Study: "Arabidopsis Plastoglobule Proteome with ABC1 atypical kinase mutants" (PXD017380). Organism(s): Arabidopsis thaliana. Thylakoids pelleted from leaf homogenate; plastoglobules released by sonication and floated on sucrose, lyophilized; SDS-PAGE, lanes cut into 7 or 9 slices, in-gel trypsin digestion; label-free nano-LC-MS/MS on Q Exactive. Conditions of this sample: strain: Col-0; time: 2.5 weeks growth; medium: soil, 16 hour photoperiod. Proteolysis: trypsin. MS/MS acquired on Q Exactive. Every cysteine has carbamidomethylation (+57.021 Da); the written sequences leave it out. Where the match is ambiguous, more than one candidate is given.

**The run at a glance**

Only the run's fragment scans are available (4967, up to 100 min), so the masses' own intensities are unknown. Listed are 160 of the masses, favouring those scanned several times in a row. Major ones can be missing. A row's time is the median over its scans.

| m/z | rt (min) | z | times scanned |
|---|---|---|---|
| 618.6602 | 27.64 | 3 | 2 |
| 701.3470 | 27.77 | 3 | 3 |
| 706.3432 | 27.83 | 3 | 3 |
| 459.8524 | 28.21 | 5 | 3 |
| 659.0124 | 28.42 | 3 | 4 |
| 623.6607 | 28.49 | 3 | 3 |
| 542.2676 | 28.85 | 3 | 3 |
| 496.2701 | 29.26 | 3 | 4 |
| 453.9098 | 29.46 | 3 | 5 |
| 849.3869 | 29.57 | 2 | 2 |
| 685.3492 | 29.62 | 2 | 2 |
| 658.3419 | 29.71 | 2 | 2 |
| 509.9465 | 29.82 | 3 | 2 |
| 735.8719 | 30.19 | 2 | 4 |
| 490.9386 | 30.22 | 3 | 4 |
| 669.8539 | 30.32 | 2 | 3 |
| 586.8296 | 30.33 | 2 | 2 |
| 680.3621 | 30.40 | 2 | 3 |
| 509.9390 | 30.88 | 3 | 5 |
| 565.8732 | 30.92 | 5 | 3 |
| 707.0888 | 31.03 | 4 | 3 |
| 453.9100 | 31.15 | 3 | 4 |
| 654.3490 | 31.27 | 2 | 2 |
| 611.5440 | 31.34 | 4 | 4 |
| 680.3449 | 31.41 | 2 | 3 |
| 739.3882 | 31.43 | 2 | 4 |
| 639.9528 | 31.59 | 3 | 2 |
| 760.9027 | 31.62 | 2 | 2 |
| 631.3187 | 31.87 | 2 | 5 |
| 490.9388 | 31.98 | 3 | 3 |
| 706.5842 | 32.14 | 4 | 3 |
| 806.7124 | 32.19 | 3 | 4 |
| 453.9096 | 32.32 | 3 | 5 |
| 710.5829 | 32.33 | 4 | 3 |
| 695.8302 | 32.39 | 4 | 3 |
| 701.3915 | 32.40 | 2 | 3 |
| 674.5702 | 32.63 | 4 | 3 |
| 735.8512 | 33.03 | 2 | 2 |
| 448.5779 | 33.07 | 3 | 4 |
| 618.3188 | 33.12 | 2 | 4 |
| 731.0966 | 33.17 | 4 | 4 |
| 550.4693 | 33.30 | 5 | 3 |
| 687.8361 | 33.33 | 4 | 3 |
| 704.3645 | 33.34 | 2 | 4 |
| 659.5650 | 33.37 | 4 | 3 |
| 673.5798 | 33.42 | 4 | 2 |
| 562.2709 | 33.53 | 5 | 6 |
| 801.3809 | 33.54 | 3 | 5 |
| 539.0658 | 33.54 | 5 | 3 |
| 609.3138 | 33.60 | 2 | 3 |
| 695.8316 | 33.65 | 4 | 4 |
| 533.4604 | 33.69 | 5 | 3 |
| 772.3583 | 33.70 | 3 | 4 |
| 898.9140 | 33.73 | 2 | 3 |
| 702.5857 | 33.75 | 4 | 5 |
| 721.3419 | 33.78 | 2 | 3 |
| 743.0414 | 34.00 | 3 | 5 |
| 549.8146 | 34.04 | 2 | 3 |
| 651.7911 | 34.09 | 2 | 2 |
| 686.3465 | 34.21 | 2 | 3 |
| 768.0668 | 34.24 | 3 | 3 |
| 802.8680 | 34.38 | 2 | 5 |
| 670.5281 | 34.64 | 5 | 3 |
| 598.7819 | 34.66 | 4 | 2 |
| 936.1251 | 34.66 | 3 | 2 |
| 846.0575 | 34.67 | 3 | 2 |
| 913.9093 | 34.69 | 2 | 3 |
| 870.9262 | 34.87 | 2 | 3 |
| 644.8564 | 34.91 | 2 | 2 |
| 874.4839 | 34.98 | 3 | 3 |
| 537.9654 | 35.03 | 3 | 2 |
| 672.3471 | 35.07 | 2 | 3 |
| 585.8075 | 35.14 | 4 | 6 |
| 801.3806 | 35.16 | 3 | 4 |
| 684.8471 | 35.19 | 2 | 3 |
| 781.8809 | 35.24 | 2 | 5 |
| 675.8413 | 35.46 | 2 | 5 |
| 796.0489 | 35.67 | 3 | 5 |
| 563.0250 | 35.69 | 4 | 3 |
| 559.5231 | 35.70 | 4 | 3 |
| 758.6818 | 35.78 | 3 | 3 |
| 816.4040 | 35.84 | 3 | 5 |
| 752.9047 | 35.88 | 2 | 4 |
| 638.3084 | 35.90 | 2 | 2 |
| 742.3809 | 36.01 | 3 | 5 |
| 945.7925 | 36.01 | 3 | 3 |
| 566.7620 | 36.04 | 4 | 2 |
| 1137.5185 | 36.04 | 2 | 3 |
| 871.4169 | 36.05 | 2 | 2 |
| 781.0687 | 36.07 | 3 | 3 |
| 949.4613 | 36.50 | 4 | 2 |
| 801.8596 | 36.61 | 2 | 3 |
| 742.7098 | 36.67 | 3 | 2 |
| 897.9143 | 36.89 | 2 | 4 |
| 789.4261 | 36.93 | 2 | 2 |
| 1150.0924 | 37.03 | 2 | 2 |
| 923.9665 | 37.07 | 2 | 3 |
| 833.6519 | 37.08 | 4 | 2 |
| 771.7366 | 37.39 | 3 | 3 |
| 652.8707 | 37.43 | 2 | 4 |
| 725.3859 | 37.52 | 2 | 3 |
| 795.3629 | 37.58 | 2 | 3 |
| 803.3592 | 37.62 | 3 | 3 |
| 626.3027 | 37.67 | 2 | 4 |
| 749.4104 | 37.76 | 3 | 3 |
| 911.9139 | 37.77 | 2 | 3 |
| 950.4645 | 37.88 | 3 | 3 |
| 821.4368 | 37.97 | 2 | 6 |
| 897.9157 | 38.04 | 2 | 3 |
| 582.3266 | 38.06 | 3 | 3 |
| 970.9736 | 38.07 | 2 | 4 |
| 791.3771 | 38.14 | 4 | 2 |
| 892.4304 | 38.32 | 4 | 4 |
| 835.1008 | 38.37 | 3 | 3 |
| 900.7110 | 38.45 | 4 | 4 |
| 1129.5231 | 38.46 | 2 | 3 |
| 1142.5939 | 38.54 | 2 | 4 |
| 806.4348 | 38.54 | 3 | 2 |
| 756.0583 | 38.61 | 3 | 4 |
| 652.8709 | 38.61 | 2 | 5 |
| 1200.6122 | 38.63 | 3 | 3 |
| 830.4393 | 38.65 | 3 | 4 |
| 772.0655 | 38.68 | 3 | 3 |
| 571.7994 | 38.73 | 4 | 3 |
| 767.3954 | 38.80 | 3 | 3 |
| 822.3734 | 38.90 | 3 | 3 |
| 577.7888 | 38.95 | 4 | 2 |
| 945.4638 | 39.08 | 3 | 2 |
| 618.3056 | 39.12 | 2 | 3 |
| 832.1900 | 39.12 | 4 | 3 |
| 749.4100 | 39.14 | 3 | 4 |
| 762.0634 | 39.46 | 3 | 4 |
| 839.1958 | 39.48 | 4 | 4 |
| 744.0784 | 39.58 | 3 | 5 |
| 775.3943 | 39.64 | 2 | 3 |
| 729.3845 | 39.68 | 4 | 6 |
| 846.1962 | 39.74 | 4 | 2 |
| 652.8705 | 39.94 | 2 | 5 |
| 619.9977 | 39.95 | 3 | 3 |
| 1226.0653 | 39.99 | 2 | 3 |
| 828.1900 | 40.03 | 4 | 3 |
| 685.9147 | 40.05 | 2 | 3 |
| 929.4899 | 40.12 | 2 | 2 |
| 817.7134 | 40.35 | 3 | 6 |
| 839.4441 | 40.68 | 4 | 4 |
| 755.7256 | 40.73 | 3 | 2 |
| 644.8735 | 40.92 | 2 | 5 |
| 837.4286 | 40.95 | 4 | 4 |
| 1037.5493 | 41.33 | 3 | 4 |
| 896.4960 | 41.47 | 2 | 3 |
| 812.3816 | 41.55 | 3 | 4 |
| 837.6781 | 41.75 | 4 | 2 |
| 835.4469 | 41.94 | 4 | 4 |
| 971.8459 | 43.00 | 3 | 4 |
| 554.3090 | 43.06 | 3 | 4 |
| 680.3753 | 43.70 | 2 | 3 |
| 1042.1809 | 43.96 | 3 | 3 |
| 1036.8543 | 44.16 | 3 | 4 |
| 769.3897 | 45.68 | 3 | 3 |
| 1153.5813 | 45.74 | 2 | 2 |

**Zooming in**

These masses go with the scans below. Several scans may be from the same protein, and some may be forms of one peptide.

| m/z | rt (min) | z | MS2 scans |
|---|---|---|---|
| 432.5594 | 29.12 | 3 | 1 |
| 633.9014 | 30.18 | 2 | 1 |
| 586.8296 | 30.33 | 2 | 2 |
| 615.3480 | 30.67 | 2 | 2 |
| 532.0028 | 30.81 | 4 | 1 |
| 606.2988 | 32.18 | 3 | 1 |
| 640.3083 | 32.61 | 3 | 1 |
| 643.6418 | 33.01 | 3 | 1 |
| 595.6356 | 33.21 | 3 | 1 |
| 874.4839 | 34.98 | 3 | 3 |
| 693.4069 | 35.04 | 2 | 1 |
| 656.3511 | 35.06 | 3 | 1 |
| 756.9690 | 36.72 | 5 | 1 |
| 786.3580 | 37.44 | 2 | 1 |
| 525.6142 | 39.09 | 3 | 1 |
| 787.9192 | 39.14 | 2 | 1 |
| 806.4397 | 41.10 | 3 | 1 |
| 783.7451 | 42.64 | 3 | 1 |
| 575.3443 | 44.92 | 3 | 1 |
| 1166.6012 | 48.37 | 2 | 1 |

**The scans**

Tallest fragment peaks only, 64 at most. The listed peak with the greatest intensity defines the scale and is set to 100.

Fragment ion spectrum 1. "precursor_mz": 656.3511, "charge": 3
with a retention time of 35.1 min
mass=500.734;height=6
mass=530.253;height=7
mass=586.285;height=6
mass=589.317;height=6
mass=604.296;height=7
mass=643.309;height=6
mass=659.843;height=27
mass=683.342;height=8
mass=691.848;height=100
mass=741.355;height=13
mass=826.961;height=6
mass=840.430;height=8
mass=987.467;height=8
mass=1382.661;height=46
Top hit: TLLTGVPNLAM(ox)VHGVDGEK, probability 0.90
Protein: Pyridoxal phosphate homeostasis protein (F10M23.200, Q9SZ26)
Labelled peaks: 604.296 = y6+; 741.355 = y7+; 840.430 = y8+; 987.467 = y9+; 586.285 = y11++; 643.309 = y12++; 1382.661 = y13+; 691.848 = y13++; 530.253 = y5-NH3+; 659.843 = y13-CH4SO++

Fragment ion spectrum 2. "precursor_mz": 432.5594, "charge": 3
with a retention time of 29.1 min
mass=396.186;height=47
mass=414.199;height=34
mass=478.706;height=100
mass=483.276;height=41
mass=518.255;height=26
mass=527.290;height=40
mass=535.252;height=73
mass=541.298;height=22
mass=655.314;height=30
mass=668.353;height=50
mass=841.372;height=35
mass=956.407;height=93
Top hit: ILLDGEHDIDR, probability 0.99
Protein: Fructose-bisphosphate aldolase 2, chloroplastic (FBA2, Q944G9)
Labelled peaks: 518.255 = y4+; 655.314 = y5+; 841.372 = y7+; 956.407 = y8+; 478.706 = y8++; 535.252 = y9++

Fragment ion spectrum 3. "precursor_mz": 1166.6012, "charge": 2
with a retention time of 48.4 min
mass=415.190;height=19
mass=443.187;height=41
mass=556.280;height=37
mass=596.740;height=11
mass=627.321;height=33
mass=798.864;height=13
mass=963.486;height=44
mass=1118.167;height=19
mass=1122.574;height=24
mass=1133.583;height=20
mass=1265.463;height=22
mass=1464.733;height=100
Top hit: (pyro)-QPAYLALQPFGTVPAVVDGDYK, probability 0.60; or anything else, probability 0.40
Protein: Glutathione S-transferase F9 (GSTF9, O80852), if the peptide is right
Labelled peaks: 963.486 = y9+; 1464.733 = y14+; 443.187 = b4+; 556.280 = b5+; 627.321 = b6+

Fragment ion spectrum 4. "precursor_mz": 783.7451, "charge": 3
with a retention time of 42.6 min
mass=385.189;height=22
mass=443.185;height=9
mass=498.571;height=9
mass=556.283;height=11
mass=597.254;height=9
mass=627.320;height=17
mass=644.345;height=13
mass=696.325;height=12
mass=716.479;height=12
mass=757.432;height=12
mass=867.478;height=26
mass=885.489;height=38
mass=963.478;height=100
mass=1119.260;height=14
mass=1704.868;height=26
Top hit: QPAYLALQPFGTVPAVVDGDYK, probability 0.90
Protein: Glutathione S-transferase F9 (GSTF9, O80852)
Labelled peaks: 597.254 = y5+; 696.325 = y6+; 963.478 = y9+; 644.345 = b6+; 757.432 = b7+; 885.489 = b8+; 556.283 = b5-NH3+; 627.320 = b6-NH3+; 867.478 = b8-H2O+

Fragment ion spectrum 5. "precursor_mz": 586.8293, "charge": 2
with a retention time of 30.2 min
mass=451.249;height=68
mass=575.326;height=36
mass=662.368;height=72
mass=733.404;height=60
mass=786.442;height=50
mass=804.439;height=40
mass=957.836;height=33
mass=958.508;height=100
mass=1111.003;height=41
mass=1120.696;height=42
Top hit: ITGPAAGVMTVR, probability 0.45; or LTGPAAGVMTVR, probability 0.45
Mass alone cannot separate the I and L versions.
Protein: NifU-like protein 2, chloroplastic (NIFU2, Q93W20) (or a close relative)
Labelled peaks under the best match: 662.368 = y6+; 733.404 = y7+; 804.439 = y8+; 451.249 = y9++; 958.508 = y10+; 786.442 = y8-H2O+

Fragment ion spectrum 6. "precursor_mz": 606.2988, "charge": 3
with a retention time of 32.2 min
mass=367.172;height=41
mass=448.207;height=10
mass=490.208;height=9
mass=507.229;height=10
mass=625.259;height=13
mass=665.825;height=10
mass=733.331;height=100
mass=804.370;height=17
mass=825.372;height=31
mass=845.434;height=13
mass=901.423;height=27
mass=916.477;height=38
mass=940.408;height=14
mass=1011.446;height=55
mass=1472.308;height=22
Top hit: LYAHFVNAPAPEW(diox)NR, probability 0.40; or anything else, probability 0.60
Protein: Thylakoid lumenal 19 kDa protein, chloroplastic (At3g63540, P82658), if the peptide is right
Labelled peaks: 507.229 = y3+; 733.331 = y5+; 367.172 = y5++; 804.370 = y6+; 901.423 = y7+; 845.434 = b7+; 916.477 = b8+; 490.208 = y3-NH3+

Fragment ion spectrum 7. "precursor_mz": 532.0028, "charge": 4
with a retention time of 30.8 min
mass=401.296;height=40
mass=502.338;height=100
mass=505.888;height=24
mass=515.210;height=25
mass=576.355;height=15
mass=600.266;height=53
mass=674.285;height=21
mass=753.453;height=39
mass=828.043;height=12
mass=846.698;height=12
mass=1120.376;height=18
Top hit: SPYEYHHDLGM(ox)NYTLIR, probability 0.60; or anything else, probability 0.40
Protein: Phosphoglucan phosphatase LSF2, chloroplastic (LSF2, Q9SRK5), if the peptide is right
Labelled peaks: 502.338 = y4+; 515.210 = b8++; 600.266 = b10++

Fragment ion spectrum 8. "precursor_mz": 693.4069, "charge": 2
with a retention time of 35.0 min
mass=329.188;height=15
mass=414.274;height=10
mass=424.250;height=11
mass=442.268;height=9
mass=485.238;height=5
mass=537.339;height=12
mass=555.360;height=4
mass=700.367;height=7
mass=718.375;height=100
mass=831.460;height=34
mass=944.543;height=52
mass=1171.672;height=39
Top hit: TLGGILLPSTAQSK, probability 0.90
Protein: 20 kDa chaperonin, chloroplastic (CPN20, O65282)
Labelled peaks: 718.375 = y7+; 831.460 = y8+; 944.543 = y9+; 1171.672 = y12+; 442.268 = b5+; 700.367 = y7-H2O+; 537.339 = b6-H2O+; 414.274 = a5+; 485.238 = int(PSTAQ)

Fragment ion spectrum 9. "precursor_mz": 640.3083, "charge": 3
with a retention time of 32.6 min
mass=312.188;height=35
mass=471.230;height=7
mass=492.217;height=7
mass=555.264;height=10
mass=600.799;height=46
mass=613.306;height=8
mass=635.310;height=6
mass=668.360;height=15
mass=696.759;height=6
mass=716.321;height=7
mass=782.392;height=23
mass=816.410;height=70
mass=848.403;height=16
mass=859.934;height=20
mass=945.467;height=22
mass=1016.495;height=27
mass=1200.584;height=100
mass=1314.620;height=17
Top hit: TFNELNPSAYNIQDHR, probability 0.99
Protein: GCN5-related N-acetyltransferase 7, chloroplastic (GNAT7, Q94AC8)
Labelled peaks: 555.264 = y4+; 668.360 = y5+; 782.392 = y6+; 945.467 = y7+; 1016.495 = y8+; 1200.584 = y10+; 600.799 = y10++; 1314.620 = y11+; 492.217 = b4+; 816.410 = b7+

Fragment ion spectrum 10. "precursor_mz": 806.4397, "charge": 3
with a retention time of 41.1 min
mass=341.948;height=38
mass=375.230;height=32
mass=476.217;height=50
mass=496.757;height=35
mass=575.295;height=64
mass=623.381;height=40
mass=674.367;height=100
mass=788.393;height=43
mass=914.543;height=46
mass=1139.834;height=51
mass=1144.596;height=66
Top hit: (pyro)-QNLHVVKPSTSVDDALELLVEK, probability 0.90
Protein: CBS domain-containing protein CBSX2, chloroplastic (CBSX2, Q9C5D0)
Labelled peaks: 375.230 = y3+; 914.543 = y8+; 1144.596 = y10+; 476.217 = b4+; 575.295 = b5+; 674.367 = b6+

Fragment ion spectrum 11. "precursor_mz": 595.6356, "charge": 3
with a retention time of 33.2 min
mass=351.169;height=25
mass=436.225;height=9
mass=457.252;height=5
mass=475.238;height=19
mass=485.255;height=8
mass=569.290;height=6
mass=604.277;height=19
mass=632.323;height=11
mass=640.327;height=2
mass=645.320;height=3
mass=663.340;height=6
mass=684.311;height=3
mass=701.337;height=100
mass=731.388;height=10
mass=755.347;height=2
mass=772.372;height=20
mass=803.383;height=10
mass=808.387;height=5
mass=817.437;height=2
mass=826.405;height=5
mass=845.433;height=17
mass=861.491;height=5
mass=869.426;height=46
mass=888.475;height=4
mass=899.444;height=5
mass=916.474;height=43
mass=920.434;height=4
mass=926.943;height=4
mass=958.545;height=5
Top hit: LYAHFVNAPAPEWNR, probability 0.99
Protein: Thylakoid lumenal 19 kDa protein, chloroplastic (At3g63540, P82658)
Labelled peaks: 475.238 = y3+; 604.277 = y4+; 701.337 = y5+; 351.169 = y5++; 772.372 = y6+; 869.426 = y7+; 485.255 = b4+; 632.323 = b5+; 731.388 = b6+; 845.433 = b7+; 916.474 = b8+; 684.311 = y5-NH3+; 755.347 = y6-NH3+; 899.444 = b8-NH3+; 817.437 = a7+; 888.475 = a8+

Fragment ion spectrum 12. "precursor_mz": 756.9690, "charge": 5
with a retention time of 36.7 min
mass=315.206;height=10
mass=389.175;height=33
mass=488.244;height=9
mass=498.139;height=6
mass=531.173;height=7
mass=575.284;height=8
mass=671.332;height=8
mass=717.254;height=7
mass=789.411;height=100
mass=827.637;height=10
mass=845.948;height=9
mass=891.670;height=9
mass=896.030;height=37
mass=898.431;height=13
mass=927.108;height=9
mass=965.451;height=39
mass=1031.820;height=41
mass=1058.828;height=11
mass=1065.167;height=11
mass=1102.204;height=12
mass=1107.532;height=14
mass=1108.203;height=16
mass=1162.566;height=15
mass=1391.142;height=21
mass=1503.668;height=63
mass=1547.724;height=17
Top hit: not identified

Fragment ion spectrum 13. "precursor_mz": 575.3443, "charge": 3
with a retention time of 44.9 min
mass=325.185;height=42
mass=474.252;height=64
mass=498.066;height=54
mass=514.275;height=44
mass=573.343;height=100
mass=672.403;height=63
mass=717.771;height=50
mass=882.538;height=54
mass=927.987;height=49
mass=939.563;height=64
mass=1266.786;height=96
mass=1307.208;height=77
Top hit: FVPNITIGPLVVDALR, probability 0.90
Protein: Ribulose-5-phosphate-3-epimerase, chloroplastic (RPE, Q9SAU2)
Labelled peaks: 573.343 = y5+; 672.403 = y6+; 882.538 = y8+; 939.563 = y9+; 1266.786 = y12+; 325.185 = int(PNI)

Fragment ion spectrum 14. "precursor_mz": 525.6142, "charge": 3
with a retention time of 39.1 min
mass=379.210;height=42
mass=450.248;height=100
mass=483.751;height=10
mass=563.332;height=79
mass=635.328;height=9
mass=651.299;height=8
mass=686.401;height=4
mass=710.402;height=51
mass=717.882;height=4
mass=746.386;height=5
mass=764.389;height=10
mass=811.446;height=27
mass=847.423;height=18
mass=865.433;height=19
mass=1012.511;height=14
Top hit: TEKEYLTFLAGFR, probability 0.99
Protein: Thylakoid lumenal 19 kDa protein, chloroplastic (At3g63540, P82658)
Labelled peaks: 379.210 = y3+; 450.248 = y4+; 563.332 = y5+; 710.402 = y6+; 811.446 = y7+; 651.299 = b5+; 764.389 = b6+; 865.433 = b7+; 1012.511 = b8+; 847.423 = b7-H2O+

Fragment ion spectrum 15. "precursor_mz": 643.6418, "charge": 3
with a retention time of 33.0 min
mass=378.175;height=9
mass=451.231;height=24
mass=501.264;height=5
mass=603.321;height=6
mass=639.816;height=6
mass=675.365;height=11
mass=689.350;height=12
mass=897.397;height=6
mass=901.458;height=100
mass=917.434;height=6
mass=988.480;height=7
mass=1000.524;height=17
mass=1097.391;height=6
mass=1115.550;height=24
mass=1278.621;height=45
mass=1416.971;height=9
Top hit: TSAEYVYDVPEGWKER, probability 0.90
Protein: Thylakoid lumenal 19 kDa protein, chloroplastic (At3g63540, P82658)
Labelled peaks: 675.365 = y5+; 901.458 = y7+; 451.231 = y7++; 1000.524 = y8+; 1115.550 = y9+; 1278.621 = y10+; 639.816 = y10++; 689.350 = y11++

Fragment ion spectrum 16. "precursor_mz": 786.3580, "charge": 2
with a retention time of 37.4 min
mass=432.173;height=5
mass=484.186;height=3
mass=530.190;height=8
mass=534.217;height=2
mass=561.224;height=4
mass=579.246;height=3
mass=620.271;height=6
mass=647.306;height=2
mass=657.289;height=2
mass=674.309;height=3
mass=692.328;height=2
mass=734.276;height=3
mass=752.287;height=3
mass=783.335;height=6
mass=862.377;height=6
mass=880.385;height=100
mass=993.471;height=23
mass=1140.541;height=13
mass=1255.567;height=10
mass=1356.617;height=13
Top hit: not identified

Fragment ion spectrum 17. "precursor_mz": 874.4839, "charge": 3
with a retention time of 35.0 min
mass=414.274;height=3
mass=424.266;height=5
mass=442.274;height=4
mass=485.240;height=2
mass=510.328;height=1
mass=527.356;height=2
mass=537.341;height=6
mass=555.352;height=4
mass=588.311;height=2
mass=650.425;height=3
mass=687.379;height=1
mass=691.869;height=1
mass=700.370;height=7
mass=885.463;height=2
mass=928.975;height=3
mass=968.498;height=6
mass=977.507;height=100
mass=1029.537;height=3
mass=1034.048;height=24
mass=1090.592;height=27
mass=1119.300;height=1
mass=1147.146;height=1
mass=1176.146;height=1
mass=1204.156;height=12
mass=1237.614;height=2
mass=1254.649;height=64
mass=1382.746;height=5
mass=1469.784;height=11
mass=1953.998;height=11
Top hit: TLGGILLPSTAQSKPQGGEVVAVGEGR, probability 0.99
Protein: 20 kDa chaperonin, chloroplastic (CPN20, O65282)
Labelled peaks: 588.311 = y6+; 687.379 = y7+; 1029.537 = y11+; 1254.649 = y13+; 1382.746 = y14+; 691.869 = y14++; 1469.784 = y15+; 885.463 = y18++; 928.975 = y19++; 1953.998 = y20+; 977.507 = y20++; 1034.048 = y21++; 1090.592 = y22++; 1204.156 = y25++; 555.352 = b6+; 1237.614 = y13-NH3+; 968.498 = y20-H2O++; 537.341 = b6-H2O+; 650.425 = b7-H2O+; 527.356 = a6+; 485.240 = int(PSTAQ)

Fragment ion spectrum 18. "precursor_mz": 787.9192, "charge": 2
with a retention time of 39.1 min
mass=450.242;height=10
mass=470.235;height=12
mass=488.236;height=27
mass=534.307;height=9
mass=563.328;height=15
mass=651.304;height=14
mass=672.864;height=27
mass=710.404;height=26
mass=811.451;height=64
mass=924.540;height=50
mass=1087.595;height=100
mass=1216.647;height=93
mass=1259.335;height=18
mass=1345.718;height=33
The same neutral mass as scan 14, at another charge and at about the same time. Shared peaks include scan 14's b5+, y4+, y5+, y6+ and y7+.
Top hit: TEKEYLTFLAGFR, probability 0.99
Protein: Thylakoid lumenal 19 kDa protein, chloroplastic (At3g63540, P82658)
Labelled peaks: 450.242 = y4+; 563.328 = y5+; 710.404 = y6+; 811.451 = y7+; 924.540 = y8+; 1087.595 = y9+; 1216.647 = y10+; 672.864 = y11++; 488.236 = b4+; 651.304 = b5+

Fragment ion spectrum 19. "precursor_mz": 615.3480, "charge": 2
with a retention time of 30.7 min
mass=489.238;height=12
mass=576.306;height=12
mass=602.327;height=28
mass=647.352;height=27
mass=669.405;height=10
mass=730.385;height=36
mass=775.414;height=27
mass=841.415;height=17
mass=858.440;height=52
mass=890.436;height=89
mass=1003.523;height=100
Top hit: ILLDQANSSIR, probability 0.99
Protein: ATPase GET3D, chloroplastic (GET3D, Q6DYE4)
Labelled peaks: 576.306 = y5+; 647.352 = y6+; 775.414 = y7+; 890.436 = y8+; 1003.523 = y9+

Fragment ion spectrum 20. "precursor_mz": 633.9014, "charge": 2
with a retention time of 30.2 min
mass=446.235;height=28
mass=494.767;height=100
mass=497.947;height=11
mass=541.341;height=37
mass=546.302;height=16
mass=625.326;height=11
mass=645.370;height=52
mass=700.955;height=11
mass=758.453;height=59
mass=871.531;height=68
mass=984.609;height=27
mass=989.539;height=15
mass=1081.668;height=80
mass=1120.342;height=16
Top hit: GKPLLIVNVASR, probability 0.99
Protein: Putative glutathione peroxidase 7, chloroplastic (GPX7, Q9SZ54)
Labelled peaks: 546.302 = y5+; 645.370 = y6+; 758.453 = y7+; 871.531 = y8+; 984.609 = y9+; 1081.668 = y10+; 541.341 = y10++

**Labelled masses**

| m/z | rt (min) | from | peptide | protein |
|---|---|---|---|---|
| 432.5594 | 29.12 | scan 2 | ILLDGEHDIDR | FBA2 |
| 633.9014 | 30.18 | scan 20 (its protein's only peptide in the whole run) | GKPLLIVNVASR | GPX7 (rests on one peptide) |
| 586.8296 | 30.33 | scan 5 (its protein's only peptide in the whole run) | ITGPAAGVMTVR (I or L uncertain) | NIFU2 (or a close relative) (rests on one peptide) |
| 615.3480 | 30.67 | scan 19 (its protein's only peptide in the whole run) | ILLDQANSSIR | GET3D (rests on one peptide) |
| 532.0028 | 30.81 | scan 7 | SPYEYHHDLGM(ox)NYTLIR (uncertain) | LSF2, if the peptide is right |
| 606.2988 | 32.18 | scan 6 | LYAHFVNAPAPEW(diox)NR (only a guess) | At3g63540, if the peptide is right |
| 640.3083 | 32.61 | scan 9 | TFNELNPSAYNIQDHR | GNAT7 |
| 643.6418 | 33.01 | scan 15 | TSAEYVYDVPEGWKER | At3g63540 |
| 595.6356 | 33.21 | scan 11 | LYAHFVNAPAPEWNR | At3g63540 |
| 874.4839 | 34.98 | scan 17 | TLGGILLPSTAQSKPQGGEVVAVGEGR | CPN20 |
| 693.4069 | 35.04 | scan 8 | TLGGILLPSTAQSK | CPN20 |
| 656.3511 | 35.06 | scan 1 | TLLTGVPNLAM(ox)VHGVDGEK | F10M23.200 |
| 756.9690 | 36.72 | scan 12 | unknown | - |
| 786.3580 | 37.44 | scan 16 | unknown | - |
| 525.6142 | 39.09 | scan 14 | TEKEYLTFLAGFR | At3g63540 |
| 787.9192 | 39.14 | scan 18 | TEKEYLTFLAGFR | At3g63540 |
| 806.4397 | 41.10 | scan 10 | (pyro)-QNLHVVKPSTSVDDALELLVEK | CBSX2 |
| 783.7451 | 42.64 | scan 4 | QPAYLALQPFGTVPAVVDGDYK | GSTF9 |
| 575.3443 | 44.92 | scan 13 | FVPNITIGPLVVDALR | RPE |
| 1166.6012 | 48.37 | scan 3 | (pyro)-QPAYLALQPFGTVPAVVDGDYK (uncertain) | GSTF9, if the peptide is right |

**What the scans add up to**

- Scans 8 and 17: 2 peptides of 20 kDa chaperonin, chloroplastic (CPN20, O65282). These scans cover residues 80-106 of its 253 residues.
- Scans 11, 14, 15 and 18: 3 peptides of Thylakoid lumenal 19 kDa protein, chloroplastic (At3g63540, P82658). These scans cover residues 82-97, 120-132 and 197-211 of its 229 residues. Scan 6 may belong here too.